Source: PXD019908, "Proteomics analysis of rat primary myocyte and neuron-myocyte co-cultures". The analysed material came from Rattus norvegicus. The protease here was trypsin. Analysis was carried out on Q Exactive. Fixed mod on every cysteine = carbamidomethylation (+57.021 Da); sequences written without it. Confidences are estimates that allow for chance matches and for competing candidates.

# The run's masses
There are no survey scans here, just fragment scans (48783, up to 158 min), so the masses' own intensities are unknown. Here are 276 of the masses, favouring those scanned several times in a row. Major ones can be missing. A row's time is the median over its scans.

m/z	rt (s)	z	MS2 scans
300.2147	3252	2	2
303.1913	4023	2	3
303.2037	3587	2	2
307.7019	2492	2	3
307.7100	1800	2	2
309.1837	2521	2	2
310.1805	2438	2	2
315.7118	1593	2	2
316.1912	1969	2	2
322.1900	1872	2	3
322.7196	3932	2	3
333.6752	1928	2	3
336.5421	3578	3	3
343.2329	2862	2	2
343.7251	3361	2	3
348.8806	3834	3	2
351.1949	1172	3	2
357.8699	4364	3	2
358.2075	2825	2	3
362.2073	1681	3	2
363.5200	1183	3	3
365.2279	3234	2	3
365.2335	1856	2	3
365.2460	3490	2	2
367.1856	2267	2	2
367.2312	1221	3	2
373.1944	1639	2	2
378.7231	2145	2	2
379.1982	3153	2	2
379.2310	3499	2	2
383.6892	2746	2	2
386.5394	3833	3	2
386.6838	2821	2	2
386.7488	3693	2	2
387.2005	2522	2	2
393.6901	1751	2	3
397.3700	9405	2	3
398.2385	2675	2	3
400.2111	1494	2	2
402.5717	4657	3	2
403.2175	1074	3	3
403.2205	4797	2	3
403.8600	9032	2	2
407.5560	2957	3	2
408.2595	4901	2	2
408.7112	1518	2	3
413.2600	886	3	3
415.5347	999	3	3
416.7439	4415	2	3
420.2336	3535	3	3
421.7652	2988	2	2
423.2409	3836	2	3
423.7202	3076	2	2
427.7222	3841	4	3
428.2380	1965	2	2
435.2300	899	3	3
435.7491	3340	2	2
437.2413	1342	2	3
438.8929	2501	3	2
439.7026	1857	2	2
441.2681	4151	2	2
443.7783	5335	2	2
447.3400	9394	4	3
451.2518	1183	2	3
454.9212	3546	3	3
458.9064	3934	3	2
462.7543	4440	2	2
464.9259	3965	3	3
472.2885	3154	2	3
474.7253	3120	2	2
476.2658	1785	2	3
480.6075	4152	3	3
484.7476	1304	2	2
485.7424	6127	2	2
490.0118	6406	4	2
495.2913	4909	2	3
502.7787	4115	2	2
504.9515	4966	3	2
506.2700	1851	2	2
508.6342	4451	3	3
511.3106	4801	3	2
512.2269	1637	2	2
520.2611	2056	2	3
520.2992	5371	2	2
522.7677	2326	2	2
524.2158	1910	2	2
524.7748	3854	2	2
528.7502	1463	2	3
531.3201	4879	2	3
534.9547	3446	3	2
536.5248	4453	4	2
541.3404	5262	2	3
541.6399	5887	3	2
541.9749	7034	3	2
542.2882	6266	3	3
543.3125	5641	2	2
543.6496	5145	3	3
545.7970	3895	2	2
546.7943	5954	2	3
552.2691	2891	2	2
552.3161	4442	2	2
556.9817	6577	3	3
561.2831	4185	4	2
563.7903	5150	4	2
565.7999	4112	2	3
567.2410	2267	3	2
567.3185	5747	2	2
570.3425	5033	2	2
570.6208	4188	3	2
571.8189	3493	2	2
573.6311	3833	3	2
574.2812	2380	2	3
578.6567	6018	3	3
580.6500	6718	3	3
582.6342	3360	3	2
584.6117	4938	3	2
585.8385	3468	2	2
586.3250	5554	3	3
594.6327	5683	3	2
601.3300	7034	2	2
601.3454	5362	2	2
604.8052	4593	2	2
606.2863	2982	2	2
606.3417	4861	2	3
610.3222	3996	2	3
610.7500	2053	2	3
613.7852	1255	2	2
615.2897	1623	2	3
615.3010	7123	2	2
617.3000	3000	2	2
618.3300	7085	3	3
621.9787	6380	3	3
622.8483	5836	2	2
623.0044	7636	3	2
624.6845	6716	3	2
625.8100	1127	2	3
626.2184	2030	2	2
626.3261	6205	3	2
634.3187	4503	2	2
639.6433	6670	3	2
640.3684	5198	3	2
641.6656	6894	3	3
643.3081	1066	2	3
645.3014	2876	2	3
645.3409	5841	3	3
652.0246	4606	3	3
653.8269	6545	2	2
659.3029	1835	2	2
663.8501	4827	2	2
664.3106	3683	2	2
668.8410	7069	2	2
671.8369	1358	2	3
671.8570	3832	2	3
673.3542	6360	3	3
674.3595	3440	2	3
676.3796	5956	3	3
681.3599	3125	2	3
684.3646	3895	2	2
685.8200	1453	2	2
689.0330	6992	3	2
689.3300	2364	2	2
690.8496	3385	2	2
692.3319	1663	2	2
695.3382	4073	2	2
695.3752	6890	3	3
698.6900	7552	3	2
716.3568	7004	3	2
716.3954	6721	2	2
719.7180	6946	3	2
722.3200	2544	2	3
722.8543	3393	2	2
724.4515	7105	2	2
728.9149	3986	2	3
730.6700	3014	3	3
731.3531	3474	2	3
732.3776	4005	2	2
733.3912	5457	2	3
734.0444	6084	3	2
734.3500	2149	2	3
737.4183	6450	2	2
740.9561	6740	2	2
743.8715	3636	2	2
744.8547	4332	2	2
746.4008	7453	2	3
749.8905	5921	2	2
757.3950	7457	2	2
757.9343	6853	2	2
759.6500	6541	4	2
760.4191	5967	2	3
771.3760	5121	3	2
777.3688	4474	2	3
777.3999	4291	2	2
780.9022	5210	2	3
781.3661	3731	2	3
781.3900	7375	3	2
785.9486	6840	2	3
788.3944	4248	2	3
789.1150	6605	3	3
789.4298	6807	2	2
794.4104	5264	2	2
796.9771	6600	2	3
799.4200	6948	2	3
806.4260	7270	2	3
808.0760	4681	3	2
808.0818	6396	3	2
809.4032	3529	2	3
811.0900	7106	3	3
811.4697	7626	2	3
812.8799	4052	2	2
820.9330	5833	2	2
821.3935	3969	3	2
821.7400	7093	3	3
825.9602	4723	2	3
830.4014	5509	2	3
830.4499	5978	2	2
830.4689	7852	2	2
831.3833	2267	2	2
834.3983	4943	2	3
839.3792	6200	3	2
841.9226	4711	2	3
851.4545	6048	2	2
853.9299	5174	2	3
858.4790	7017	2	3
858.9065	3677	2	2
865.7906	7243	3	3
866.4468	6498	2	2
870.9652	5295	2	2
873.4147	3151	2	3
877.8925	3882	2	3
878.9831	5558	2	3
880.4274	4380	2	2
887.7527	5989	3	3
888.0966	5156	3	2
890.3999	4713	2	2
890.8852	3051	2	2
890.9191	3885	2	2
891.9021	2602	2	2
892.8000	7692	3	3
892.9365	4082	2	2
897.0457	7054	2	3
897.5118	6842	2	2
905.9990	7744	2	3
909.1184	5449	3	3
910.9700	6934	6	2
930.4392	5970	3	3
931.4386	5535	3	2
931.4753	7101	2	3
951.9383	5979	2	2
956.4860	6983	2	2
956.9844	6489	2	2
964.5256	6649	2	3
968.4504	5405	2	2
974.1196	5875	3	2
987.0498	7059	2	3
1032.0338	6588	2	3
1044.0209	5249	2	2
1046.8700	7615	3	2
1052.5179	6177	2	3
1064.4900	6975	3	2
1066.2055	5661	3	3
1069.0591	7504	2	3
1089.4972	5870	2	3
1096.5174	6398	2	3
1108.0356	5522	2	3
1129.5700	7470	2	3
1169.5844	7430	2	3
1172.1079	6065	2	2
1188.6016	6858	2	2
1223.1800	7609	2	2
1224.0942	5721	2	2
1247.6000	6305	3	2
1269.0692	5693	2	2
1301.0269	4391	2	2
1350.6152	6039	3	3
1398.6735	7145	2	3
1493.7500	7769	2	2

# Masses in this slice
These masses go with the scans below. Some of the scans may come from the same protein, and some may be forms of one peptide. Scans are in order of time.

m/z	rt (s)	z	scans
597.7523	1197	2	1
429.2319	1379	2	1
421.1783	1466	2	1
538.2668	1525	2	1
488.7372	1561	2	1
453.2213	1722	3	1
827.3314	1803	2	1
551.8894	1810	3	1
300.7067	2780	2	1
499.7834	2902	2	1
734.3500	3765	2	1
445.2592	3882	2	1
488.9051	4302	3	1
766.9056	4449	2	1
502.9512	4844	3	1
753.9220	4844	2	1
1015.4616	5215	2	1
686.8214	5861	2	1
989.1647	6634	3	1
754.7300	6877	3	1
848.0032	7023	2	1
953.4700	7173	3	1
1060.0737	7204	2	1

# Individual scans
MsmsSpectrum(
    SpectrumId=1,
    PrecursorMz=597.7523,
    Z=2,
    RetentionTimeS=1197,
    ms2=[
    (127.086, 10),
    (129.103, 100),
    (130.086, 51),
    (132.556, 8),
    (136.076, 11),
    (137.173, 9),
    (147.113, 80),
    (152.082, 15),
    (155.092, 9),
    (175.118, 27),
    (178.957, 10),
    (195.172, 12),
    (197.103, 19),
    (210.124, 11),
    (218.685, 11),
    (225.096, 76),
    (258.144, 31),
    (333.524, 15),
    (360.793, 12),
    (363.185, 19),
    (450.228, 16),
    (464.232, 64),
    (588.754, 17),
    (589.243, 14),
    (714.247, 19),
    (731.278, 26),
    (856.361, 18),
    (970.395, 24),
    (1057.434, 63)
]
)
Peak annotations:
y1 +K 147.113
y3 +SE 363.185
y4 +T 464.232
y7 +NYD 856.361
y8 +N 970.395
y9 +S 1057.434
b2 +HS 225.096
y1-H2O 129.103
y1-NH3 130.086
y2-H2O 258.144
b6-NH3 714.247
a2 197.103
precursor-NH3^2 589.243
Y immonium 136.076
Sequence: HSNNYDTSEK (prob. 99%)
From: Inositol polyphosphate 5-phosphatase K (Inpp5k, Q5XIU8)

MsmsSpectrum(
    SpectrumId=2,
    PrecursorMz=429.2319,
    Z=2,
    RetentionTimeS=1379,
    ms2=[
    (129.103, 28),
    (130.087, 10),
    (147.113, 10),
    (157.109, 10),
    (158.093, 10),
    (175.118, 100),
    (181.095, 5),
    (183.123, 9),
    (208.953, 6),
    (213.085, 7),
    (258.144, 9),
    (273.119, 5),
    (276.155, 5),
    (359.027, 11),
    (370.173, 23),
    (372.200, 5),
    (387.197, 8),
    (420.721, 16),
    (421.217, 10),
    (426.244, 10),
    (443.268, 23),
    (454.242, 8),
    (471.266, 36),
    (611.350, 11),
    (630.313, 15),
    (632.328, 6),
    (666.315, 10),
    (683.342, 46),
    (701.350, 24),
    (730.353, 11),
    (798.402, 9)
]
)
Peak annotations: -
Sequence: unidentified

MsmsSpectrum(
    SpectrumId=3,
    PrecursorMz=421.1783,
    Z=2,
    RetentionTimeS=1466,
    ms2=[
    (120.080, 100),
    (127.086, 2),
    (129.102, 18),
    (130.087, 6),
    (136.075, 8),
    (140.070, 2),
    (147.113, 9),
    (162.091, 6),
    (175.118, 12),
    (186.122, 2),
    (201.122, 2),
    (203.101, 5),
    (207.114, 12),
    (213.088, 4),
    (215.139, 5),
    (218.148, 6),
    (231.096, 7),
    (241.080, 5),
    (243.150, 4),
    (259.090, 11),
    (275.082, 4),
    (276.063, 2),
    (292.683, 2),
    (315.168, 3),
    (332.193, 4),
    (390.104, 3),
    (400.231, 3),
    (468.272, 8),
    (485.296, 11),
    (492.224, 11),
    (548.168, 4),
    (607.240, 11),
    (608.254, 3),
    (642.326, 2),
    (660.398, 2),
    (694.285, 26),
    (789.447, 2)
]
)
Peak annotations:
y1 +K 147.113
y2 +A 218.148
y3 +N 332.193
y4 +C 492.224
y6 +SD 694.285
y1-H2O 129.102
y1-NH3 130.087
y2-NH3 201.122
y3-NH3 315.168
a2 207.114
int. CN 275.082
int. DC 276.063
F immonium 120.080
Sequence: FSDCNAK (prob. 99%)
From: CD59 glycoprotein (Cd59, P27274)

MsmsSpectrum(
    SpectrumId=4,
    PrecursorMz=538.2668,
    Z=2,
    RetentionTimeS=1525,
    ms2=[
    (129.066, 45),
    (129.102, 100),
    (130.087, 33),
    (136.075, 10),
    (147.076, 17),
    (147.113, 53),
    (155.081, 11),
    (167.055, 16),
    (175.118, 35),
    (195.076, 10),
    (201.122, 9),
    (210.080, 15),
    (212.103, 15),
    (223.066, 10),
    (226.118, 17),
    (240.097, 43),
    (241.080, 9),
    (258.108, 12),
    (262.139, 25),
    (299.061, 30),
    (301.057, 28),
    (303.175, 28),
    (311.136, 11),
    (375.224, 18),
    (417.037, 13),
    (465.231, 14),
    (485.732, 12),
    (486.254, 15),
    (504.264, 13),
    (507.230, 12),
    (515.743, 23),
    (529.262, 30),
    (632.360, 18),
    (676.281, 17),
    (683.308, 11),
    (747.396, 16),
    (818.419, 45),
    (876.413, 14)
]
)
Peak annotations:
y1 +K 147.113
y2 +D 262.139
y3 +L 375.224
y4 +E 504.264
y5 +K 632.360
y7 +AD 818.419
b2 +EQ 258.108
y1-H2O 129.102
y1-NH3 130.087
y4-H2O 486.254
y8-NH3^2 465.231
b2-H2O 240.097
b2-NH3 241.080
b3-H2O 311.136
precursor-H2O^2 529.262
Sequence: EQADKELDK (prob. 99%)
From: Exopolyphosphatase PRUNE1 (Prune1, Q6AYG3)

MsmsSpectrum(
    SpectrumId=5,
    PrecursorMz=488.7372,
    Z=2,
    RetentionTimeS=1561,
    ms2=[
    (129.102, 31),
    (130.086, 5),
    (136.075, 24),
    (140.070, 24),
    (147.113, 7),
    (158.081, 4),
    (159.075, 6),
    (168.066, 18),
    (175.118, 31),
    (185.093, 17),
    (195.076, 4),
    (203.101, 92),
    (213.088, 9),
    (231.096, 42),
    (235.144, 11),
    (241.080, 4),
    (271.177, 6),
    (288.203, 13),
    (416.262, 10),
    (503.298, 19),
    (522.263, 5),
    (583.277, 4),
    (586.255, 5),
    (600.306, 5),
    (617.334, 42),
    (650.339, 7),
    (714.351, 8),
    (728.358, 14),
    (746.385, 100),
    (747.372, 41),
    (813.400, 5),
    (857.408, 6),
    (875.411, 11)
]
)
Peak annotations:
y1 +R 175.118
y2 +L 288.203
y3 +Q 416.262
y4 +S 503.298
y5 +N 617.334
y6 +E 746.385
y7 +E 875.411
b2 +TE 231.096
y2-NH3 271.177
y5-NH3 600.306
y6-H2O 728.358
y7-H2O 857.408
b2-H2O 213.088
a2 203.101
Sequence: TEENSQLR (prob. 99%)
From: von Willebrand factor A domain-containing protein 5A (Vwa5a, Q75WE7)

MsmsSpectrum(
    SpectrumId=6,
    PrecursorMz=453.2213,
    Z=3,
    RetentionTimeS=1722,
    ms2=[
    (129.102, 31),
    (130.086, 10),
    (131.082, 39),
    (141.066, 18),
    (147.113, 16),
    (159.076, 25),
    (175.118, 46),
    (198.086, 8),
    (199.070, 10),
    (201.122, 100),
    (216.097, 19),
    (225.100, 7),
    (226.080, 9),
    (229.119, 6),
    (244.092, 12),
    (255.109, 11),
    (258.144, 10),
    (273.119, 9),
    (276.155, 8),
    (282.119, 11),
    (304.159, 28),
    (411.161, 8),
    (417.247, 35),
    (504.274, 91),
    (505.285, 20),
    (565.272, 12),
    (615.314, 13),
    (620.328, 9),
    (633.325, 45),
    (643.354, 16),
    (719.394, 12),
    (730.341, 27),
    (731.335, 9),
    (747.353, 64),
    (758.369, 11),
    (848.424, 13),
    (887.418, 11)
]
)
Peak annotations:
y1 +K 147.113
y2 +E 276.155
y5 +SKE 620.328
y6 +V 719.394
y7 +E 848.424
y10^2 +GSH 565.272
b2 +DL 229.119
y1-H2O 129.102
y1-NH3 130.086
a2 201.122
a3 258.144
int. GSH 282.119
int. GSHE 411.161
Sequence: DLGSHEVSKEEK (prob. 99%)
From: von Willebrand factor A domain-containing protein 5A (Vwa5a, Q75WE7)

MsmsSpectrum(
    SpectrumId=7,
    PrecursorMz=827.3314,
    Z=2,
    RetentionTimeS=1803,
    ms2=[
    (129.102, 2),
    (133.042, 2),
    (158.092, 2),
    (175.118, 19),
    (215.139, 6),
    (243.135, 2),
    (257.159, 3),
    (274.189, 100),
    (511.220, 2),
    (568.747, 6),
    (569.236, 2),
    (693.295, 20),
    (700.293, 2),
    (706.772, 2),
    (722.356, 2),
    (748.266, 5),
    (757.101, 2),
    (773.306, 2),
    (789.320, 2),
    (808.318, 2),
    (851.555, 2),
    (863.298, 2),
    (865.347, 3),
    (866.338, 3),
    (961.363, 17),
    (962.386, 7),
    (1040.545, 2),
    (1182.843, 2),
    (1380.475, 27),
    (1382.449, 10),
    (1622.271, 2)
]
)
Peak annotations:
y1 +R 175.118
y2 +V 274.189
y6 693.295
y7 +D 808.318
y8 +G 865.347
y9^2 +R 511.220
y10^2 +D 568.747
b2 +IE 243.135
b6 789.320
b8 +GD 961.363
b12 1380.475
y1-NH3 158.092
y2-NH3 257.159
a2 215.139
C(cam) immonium 133.042
Sequence: IECDDRGDGSCDVR (prob. 99%)
From: Filamin-C (Flnc, D3ZHA0)

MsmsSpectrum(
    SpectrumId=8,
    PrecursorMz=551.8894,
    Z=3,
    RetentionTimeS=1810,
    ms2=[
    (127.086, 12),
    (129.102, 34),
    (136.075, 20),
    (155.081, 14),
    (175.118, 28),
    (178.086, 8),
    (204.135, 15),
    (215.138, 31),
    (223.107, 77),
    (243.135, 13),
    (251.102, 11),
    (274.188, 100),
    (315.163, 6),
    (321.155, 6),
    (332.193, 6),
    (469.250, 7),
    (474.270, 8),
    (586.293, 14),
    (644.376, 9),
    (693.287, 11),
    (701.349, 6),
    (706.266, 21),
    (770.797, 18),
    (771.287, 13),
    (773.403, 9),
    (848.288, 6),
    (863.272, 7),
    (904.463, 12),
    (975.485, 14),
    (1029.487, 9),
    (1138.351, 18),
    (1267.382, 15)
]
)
Same neutral mass as scan 7, at another charge and at about the same time. Recurring here: that scan's b2, y1, y2 and y6.
Peak annotations:
y1 +R 175.118
y2 +V 274.188
y6 693.287
y12^2 706.266
y13^2 +E 770.797
b2 +IE 243.135
a2 215.138
Sequence: IECDDRGDGSCDVR (prob. 90%)
From: Filamin-C (Flnc, D3ZHA0)

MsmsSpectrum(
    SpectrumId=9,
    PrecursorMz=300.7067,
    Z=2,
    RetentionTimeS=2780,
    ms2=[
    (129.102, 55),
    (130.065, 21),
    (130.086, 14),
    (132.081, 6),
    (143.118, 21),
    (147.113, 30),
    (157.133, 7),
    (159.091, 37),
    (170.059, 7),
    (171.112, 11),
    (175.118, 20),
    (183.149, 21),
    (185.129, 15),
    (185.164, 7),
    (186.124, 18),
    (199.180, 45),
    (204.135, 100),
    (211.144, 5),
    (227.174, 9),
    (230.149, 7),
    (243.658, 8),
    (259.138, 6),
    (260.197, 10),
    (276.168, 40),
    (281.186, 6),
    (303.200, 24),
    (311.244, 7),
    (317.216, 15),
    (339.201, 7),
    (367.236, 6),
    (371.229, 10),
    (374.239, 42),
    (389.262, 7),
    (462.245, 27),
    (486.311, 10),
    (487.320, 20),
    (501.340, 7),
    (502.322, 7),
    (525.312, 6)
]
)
Peak annotations: -
Sequence: no confident match

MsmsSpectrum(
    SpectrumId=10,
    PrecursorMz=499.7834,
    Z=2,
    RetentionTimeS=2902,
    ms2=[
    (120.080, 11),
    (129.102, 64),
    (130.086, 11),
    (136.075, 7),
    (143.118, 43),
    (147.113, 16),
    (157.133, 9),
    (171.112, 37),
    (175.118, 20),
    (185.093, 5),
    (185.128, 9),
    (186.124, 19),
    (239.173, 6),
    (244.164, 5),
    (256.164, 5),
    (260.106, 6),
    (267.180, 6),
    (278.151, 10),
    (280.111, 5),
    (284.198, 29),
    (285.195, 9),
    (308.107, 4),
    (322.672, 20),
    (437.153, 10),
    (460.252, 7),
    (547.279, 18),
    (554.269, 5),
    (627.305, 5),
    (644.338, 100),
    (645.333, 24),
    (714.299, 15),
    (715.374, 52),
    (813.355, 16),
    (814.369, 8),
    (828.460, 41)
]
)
Peak annotations:
y1 +R 175.118
y4 +GVE 460.252
y5 +S 547.279
y6 +P 644.338
y6^2 322.672
y7 +A 715.374
y8 +I 828.460
b2 +AV 171.112
b3 +I 284.198
y6-NH3 627.305
a2 143.118
int. IA-CO 157.133
int. PS 185.093
int. IA 185.128
Sequence: AVIAPSGVER (prob. 99%)
From: NADH dehydrogenase [ubiquinone] 1 beta subcomplex subunit 11, mitochondrial (Ndufb11, A6JZT7)

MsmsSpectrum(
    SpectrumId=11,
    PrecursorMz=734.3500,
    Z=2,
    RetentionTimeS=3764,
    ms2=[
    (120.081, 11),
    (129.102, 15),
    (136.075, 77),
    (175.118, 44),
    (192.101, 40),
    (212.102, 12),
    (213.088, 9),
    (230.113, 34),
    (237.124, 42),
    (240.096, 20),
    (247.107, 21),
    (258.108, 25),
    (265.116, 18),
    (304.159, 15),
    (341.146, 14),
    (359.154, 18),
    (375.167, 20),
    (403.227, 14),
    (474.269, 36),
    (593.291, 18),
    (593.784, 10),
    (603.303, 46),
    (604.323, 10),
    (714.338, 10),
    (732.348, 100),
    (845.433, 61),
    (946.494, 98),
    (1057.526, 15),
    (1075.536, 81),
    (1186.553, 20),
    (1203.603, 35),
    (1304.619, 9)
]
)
Peak annotations:
y1 +R 175.118
y2 +E 304.159
y3 +V 403.227
y4 +A 474.269
y5 +E 603.303
y6 +E 732.348
y7 +I 845.433
y8 +T 946.494
y9 +E 1075.536
y10 +Q 1203.603
y11 +T 1304.619
b2 +YT 265.116
y6-H2O 714.338
y9-H2O 1057.526
y10-NH3 1186.553
y10-H2O^2 593.291
y10-NH3^2 593.784
b2-H2O 247.107
b3-H2O 375.167
a2 237.124
int. TQ-H2O 212.102
int. TQ 230.113
int. QE-H2O 240.096
int. QE 258.108
int. TQE-H2O 341.146
int. TQE 359.154
Y immonium 136.075
Sequence: YTQETIEEAVER (prob. 99%)
From: von Willebrand factor A domain-containing protein 5A (Vwa5a, Q75WE7)

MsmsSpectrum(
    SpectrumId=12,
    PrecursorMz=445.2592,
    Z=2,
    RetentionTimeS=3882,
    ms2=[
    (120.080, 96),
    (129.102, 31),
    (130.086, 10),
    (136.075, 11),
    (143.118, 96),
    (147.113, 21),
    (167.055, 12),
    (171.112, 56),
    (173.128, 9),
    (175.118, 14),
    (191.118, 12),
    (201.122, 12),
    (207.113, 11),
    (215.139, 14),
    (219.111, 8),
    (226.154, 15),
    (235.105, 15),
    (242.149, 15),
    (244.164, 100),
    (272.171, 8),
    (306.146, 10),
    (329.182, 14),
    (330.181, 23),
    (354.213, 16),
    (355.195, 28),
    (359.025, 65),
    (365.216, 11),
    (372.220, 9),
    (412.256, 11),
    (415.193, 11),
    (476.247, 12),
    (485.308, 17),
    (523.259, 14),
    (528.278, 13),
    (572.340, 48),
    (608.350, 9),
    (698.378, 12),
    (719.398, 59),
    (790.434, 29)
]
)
Peak annotations:
y1 +K 147.113
y2 +P 244.164
y3 +Q 372.220
y4 +L 485.308
y5 +S 572.340
y6 +F 719.398
y7 +A 790.434
b2 +VA 171.112
y1-H2O 129.102
y1-NH3 130.086
y2-H2O 226.154
y3-H2O 354.213
y3-NH3 355.195
a2 143.118
int. SL-CO 173.128
int. AF-CO 191.118
int. SL 201.122
int. FS-CO 207.113
int. AF 219.111
int. FS 235.105
int. LQ 242.149
int. SLQ 329.182
int. FSLQ 476.247
F immonium 120.080
Sequence: VAFSLQPK (prob. 99%)
From: von Willebrand factor A domain-containing protein 5A (Vwa5a, Q75WE7)

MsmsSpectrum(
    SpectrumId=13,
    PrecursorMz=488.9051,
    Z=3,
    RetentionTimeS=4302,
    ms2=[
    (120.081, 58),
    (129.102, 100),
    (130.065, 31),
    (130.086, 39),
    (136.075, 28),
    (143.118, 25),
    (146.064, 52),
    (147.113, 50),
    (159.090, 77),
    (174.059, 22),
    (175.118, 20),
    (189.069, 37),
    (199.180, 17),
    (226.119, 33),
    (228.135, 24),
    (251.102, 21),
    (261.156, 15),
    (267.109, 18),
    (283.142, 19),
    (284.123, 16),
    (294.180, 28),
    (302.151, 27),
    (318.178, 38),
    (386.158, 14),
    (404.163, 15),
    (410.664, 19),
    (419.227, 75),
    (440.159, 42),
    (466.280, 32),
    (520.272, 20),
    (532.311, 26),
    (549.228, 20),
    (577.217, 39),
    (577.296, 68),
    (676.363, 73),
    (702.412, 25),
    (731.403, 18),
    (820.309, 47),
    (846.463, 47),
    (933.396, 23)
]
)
Peak annotations:
y1 +K 147.113
y2 +N 261.156
y3 +G 318.178
y4 +T 419.227
y5 +I 532.311
y7 +GL 702.412
b1 +[Acetyl]-M 174.059
b3 +EH 440.159
b4 +H 577.217
b6 +WG 820.309
b6^2 410.664
b7 +L 933.396
y1-H2O 129.102
y1-NH3 130.086
a1 146.064
a4 549.228
int. EH 267.109
W immonium 159.090
Sequence: [Acetyl]-MEHHWGLITGNK (prob. 99%)
From: von Willebrand factor A domain-containing protein 5A (Vwa5a, Q75WE7)

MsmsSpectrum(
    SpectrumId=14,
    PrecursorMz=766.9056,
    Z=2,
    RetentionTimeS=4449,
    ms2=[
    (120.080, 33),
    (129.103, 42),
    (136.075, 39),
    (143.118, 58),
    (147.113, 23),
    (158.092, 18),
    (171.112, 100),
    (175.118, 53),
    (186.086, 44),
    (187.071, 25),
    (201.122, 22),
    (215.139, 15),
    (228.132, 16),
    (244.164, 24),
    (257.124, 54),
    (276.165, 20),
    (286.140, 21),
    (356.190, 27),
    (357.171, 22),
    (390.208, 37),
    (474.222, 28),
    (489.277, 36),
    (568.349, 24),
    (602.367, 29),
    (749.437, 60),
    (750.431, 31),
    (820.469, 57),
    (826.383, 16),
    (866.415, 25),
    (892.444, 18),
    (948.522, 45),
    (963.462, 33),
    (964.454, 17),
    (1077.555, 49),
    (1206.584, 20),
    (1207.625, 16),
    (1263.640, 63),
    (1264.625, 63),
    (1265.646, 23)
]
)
Peak annotations:
y1 +R 175.118
y2 +T 276.165
y3 +N 390.208
y4 +V 489.277
y5 +L 602.367
y6 +F 749.437
y7 +A 820.469
y8 +Q 948.522
y9 +E 1077.555
y11 +GE 1263.640
b2 +VA 171.112
y1-NH3 158.092
a2 143.118
int. GE 187.071
int. AVG 228.132
int. VGE 286.140
F immonium 120.080
Sequence: VAVGEEQAFLVNTR (prob. 99%)
From: Filamin-C (Flnc, D3ZHA0)

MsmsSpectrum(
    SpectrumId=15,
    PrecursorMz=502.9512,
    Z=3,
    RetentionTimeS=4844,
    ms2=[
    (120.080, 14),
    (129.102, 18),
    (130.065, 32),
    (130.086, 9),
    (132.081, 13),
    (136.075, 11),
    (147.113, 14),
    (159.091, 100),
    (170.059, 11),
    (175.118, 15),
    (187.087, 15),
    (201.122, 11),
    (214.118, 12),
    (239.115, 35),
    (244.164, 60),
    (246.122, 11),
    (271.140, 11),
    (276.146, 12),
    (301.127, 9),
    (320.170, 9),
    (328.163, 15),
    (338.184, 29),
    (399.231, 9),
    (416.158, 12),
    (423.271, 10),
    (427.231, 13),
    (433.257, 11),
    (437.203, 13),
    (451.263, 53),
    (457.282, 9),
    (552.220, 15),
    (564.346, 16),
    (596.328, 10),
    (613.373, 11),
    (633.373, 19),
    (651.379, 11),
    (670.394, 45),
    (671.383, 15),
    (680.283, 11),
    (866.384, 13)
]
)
Peak annotations:
y1 +K 147.113
y2 +P 244.164
y4 +NV 457.282
y6 +GV 613.373
y7 +G 670.394
b2 +HT 239.115
b3 +V 338.184
b4 +I 451.263
b5 +I 564.346
b6 +S 651.379
y1-H2O 129.102
y1-NH3 130.086
b3-H2O 320.170
b4-H2O 433.257
b6-H2O 633.373
a4 423.271
int. TV 201.122
int. VN 214.118
int. GVN 271.140
int. GGVN 328.163
W immonium 159.091
Sequence: HTVIISWGGVNVPK (prob. 99%)
From: Filamin-C (Flnc, D3ZHA0)

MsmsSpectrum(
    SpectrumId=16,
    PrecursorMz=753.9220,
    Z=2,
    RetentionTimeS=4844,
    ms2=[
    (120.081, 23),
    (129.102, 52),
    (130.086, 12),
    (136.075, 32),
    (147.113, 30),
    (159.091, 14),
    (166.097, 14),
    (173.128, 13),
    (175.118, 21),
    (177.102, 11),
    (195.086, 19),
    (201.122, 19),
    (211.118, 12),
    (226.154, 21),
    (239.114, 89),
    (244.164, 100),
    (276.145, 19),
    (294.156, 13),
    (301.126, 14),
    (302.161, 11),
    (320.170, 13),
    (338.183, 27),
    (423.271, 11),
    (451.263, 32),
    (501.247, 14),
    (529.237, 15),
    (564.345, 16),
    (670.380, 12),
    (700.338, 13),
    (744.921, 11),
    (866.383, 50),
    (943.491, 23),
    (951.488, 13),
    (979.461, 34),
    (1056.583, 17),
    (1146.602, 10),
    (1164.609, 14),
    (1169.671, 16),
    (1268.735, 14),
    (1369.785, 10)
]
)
Same neutral mass as scan 15, in a different charge state and at about the same time. Recurring here: scan 15's b2, b3, b4, b5, y1, y2 and y7.
Peak annotations:
y1 +K 147.113
y2 +P 244.164
y7 670.380
y9 +SW 943.491
y10 +I 1056.583
y11 +I 1169.671
y12 +V 1268.735
y13 +T 1369.785
b2 +HT 239.114
b3 +V 338.183
b4 +I 451.263
b5 +I 564.345
b9 951.488
b11 +VN 1164.609
y1-H2O 129.102
y1-NH3 130.086
y2-H2O 226.154
b3-H2O 320.170
b11-H2O 1146.602
a2 211.118
a4 423.271
precursor-H2O^2 744.921
int. TV-CO 173.128
int. TV 201.122
int. WGG 301.126
W immonium 159.091
Sequence: HTVIISWGGVNVPK (prob. 99%)
From: Filamin-C (Flnc, D3ZHA0)

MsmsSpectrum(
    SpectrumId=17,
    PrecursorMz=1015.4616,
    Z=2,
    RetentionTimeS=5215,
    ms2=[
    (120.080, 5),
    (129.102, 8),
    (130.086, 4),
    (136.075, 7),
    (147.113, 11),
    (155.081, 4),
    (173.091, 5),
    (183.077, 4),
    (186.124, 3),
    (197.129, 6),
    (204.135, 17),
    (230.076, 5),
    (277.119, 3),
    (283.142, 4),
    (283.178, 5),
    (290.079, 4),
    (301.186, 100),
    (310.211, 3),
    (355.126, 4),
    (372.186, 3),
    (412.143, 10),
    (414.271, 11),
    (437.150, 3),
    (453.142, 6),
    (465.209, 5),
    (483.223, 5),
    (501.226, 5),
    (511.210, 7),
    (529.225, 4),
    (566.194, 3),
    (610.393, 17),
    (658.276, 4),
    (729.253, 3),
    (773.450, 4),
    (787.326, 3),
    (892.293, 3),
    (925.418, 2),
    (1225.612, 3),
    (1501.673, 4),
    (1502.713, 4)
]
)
Peak annotations:
y1 +K 147.113
y2 +G 204.135
y3 +P 301.186
y4 +I 414.271
y6 +PV 610.393
y7 +Y 773.450
b6 529.225
y1-H2O 129.102
y1-NH3 130.086
y2-H2O 186.124
y3-H2O 283.178
b2-H2O 183.077
b4-H2O 355.126
b5-H2O 412.143
b6-H2O 511.210
b7-H2O 658.276
b8-H2O 787.326
a2 173.091
a6 501.226
int. PG 155.081
int. PV 197.129
int. GDG 230.076
int. FE 277.119
int. EC 290.079
int. PVI 310.211
int. FEC 437.150
int. CEY 453.142
int. FECE 566.194
F immonium 120.080
Y immonium 136.075
Sequence: EAGDGVFECEYYPVIPGK (prob. 90%)
From: Filamin-C (Flnc, D3ZHA0)

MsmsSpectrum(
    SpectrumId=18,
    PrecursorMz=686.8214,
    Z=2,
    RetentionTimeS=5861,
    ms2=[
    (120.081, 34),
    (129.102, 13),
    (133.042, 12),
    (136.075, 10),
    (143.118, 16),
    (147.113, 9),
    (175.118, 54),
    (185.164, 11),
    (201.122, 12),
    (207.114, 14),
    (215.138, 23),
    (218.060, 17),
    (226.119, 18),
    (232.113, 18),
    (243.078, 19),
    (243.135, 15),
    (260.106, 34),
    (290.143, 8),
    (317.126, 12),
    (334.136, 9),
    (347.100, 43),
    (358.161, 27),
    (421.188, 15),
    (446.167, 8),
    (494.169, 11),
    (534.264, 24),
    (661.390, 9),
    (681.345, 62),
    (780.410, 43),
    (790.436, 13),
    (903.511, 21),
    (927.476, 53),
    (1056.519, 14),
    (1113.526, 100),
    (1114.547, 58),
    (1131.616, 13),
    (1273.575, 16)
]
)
Peak annotations:
y1 +R 175.118
y2 +D 290.143
y3 +M 421.188
y4 +L 534.264
y5 +F 681.345
y6 +V 780.410
y7 +F 927.476
y8 +E 1056.519
y9 +G 1113.526
y10 +C 1273.575
b2 +VC 260.106
b3 +G 317.126
b4 +E 446.167
a2 232.113
int. CG 218.060
int. CGE 347.100
int. CGEF 494.169
F immonium 120.081
C(cam) immonium 133.042
Sequence: VCGEFVFLMDR (prob. 99%)
From: von Willebrand factor A domain-containing protein 5A (Vwa5a, Q75WE7)
Likely also present: LEDILESINSIK, 2+, precursor 687.38. Ions: y1 147.113, b2 243.135, b3 358.161, y6 661.390, y7 790.436, y8 903.511

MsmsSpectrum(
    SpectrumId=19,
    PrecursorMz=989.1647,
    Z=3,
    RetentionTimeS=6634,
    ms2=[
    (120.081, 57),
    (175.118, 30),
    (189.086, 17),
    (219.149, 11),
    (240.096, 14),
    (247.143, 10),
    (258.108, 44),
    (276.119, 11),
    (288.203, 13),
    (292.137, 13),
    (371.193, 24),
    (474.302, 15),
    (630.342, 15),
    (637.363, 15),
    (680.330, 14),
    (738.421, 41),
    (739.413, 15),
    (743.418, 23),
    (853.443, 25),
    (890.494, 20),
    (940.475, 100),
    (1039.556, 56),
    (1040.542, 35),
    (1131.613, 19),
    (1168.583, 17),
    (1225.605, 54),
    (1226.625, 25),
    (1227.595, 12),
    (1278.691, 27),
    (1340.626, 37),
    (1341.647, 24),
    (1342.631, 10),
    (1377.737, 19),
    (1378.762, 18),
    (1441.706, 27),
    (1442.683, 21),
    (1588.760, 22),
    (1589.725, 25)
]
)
Peak annotations:
y1 +R 175.118
y2 +I 288.203
y4 +SV 474.302
y5 +Y 637.363
y6 +T 738.421
y7 +D 853.443
y8 +S 940.475
y9 +V 1039.556
y10 +E 1168.583
y11 +G 1225.605
y12 +D 1340.626
y13 +T 1441.706
y14 +F 1588.760
b2 +TS 189.086
b3 +S 276.119
b7 680.330
b11 1131.613
b12 +F 1278.691
b13 +V 1377.737
b3-H2O 258.108
b4-H2O 371.193
int. FV-CO 219.149
int. FV 247.143
F immonium 120.081
Sequence: TSSIPGHPLQLFVFTDGEVSDTYSVIR (prob. 99%)
From: von Willebrand factor A domain-containing protein 5A (Vwa5a, Q75WE7)

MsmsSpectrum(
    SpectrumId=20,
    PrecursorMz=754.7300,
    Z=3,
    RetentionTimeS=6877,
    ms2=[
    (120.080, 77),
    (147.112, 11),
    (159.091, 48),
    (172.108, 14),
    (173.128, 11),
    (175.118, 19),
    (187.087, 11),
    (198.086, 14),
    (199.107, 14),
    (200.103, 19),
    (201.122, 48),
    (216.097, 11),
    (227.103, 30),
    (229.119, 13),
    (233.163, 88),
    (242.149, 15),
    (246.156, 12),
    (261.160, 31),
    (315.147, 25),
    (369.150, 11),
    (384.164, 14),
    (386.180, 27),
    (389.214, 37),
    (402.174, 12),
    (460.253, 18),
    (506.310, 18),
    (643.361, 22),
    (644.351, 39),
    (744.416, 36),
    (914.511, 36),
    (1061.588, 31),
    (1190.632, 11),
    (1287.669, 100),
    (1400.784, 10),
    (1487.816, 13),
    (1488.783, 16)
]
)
Peak annotations: -
Sequence: unidentified

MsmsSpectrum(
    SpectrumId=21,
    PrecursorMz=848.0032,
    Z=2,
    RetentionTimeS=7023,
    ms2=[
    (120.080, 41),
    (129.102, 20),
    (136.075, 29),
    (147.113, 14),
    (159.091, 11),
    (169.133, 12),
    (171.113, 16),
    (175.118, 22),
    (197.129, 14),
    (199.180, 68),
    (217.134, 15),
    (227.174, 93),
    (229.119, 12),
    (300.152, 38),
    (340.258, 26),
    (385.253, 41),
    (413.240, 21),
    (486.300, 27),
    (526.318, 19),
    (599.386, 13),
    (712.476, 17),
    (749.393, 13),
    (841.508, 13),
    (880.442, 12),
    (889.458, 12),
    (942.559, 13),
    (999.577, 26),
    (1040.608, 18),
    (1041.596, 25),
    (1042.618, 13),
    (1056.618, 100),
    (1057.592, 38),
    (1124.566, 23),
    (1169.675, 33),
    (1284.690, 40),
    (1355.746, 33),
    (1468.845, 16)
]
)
Peak annotations:
y1 +R 175.118
y3 +PL 385.253
y4 +T 486.300
y5 +L 599.386
y6 +L 712.476
y7 +E 841.508
y8 +T 942.559
y9 +G 999.577
y11 +LG 1169.675
y13 +AD 1355.746
y14 +L 1468.845
b2 +LL 227.174
b3 +L 340.258
b5 +AD 526.318
a2 199.180
int. LG 171.113
int. DL 229.119
int. LAD 300.152
int. LLAD 413.240
Sequence: LLLADLGGTELLTPLR (prob. 99%)
From: a variant or close relative of von Willebrand factor A domain-containing protein 5A (Vwa5a, Q75WE7)

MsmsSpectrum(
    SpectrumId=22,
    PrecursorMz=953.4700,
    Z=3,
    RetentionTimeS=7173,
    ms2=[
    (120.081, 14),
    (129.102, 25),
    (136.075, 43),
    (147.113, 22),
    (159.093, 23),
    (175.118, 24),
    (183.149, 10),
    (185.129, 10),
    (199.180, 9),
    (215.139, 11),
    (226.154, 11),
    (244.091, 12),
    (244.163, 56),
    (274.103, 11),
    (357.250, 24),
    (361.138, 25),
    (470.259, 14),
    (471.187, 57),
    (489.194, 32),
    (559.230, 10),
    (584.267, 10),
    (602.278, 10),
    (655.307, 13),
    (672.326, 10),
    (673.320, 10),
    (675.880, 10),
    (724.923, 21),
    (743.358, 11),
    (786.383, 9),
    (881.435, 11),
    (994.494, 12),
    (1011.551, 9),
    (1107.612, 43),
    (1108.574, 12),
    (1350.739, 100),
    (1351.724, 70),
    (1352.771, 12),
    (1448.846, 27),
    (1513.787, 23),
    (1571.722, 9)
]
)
Peak annotations:
y1 +K 147.113
y2 +P 244.163
y3 +L 357.250
y8 1011.551
y11 +PLE 1350.739
y11^2 675.880
y12 +Y 1513.787
b4 361.138
b6 +GA 489.194
b7 +I 602.278
b8 +A 673.320
y1-H2O 129.102
y2-H2O 226.154
b6-H2O 471.187
b7-H2O 584.267
b8-H2O 655.307
int. AI 185.129
int. LT 215.139
int. DGA 244.091
int. GTD 274.103
F immonium 120.081
Y immonium 136.075
Sequence: SGTDGAIALTGVDDAYPLEEFQHLLPK with an M+1 precursor (prob. 90%)
From: Xaa-Pro aminopeptidase 3 (Xpnpep3, B5DEQ3)

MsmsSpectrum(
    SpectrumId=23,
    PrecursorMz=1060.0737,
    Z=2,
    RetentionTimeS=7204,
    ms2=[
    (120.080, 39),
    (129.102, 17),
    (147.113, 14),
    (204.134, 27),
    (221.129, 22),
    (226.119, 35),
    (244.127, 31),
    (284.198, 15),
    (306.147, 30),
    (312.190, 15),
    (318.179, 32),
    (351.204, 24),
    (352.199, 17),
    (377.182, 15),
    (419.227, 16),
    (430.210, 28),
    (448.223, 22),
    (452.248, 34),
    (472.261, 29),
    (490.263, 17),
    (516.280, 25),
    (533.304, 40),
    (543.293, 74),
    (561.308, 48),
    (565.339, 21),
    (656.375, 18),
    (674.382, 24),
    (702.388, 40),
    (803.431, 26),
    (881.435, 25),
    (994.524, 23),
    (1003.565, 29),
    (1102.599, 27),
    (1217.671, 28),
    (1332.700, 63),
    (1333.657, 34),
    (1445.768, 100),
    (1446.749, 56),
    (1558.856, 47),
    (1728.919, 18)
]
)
Peak annotations:
y1 +K 147.113
y2 +G 204.134
y3 +F 351.204
y4 +T 452.248
y5 +L 565.339
y6 +H 702.388
y7 +T 803.431
y9 +SL 1003.565
y11 +DV 1217.671
y12 +D 1332.700
y13 +L 1445.768
y14 +I 1558.856
y16 +GL 1728.919
b3 +AAT 244.127
b5 +FG 448.223
b6 +L 561.308
b7 +I 674.382
y1-H2O 129.102
b3-H2O 226.119
b5-H2O 430.210
b6-H2O 543.293
b7-H2O 656.375
int. GLI 284.198
int. TFG 306.147
int. LTH 352.199
int. ATFG 377.182
int. TFGL 419.227
F immonium 120.080
Sequence: AATFGLILDDVSLTHLTFGK (prob. 99%)
From: Prohibitin 1 (Phb1, P67779)

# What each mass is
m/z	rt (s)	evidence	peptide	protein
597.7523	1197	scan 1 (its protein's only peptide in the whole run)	HSNNYDTSEK	Inpp5k (rests on one peptide)
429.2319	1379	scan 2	unassigned	-
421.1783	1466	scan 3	FSDCNAK	Cd59
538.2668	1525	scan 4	EQADKELDK	Prune1
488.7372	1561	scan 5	TEENSQLR	Vwa5a
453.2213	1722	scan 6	DLGSHEVSKEEK	Vwa5a
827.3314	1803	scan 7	IECDDRGDGSCDVR	Flnc
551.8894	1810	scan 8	IECDDRGDGSCDVR	Flnc
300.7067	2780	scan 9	unassigned	-
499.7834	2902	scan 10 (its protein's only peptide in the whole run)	AVIAPSGVER	Ndufb11 (rests on one peptide)
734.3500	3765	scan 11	YTQETIEEAVER	Vwa5a
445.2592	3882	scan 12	VAFSLQPK	Vwa5a
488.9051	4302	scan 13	[Acetyl]-MEHHWGLITGNK	Vwa5a
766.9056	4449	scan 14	VAVGEEQAFLVNTR	Flnc
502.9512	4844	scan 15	HTVIISWGGVNVPK	Flnc
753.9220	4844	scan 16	HTVIISWGGVNVPK	Flnc
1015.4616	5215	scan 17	EAGDGVFECEYYPVIPGK	Flnc
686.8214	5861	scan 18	VCGEFVFLMDR	Vwa5a
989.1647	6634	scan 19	TSSIPGHPLQLFVFTDGEVSDTYSVIR	Vwa5a
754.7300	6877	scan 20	unassigned	-
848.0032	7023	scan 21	LLLADLGGTELLTPLR	a variant or close relative of Vwa5a
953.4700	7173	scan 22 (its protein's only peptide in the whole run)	SGTDGAIALTGVDDAYPLEEFQHLLPK with an M+1 precursor	Xpnpep3 (rests on one peptide)
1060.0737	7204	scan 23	AATFGLILDDVSLTHLTFGK	Phb1

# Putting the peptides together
- Scans 5, 6, 11, 12, 13, 18, 19 and 21: 8 peptides of von Willebrand factor A domain-containing protein 5A (Vwa5a, Q75WE7) or of its close relatives.
- Scans 7, 8, 14, 15, 16 and 17: 4 peptides of Filamin-C (Flnc, D3ZHA0). These scans cover residues 528-545, 617-630, 739-752 and 979-992 of its 2726 residues.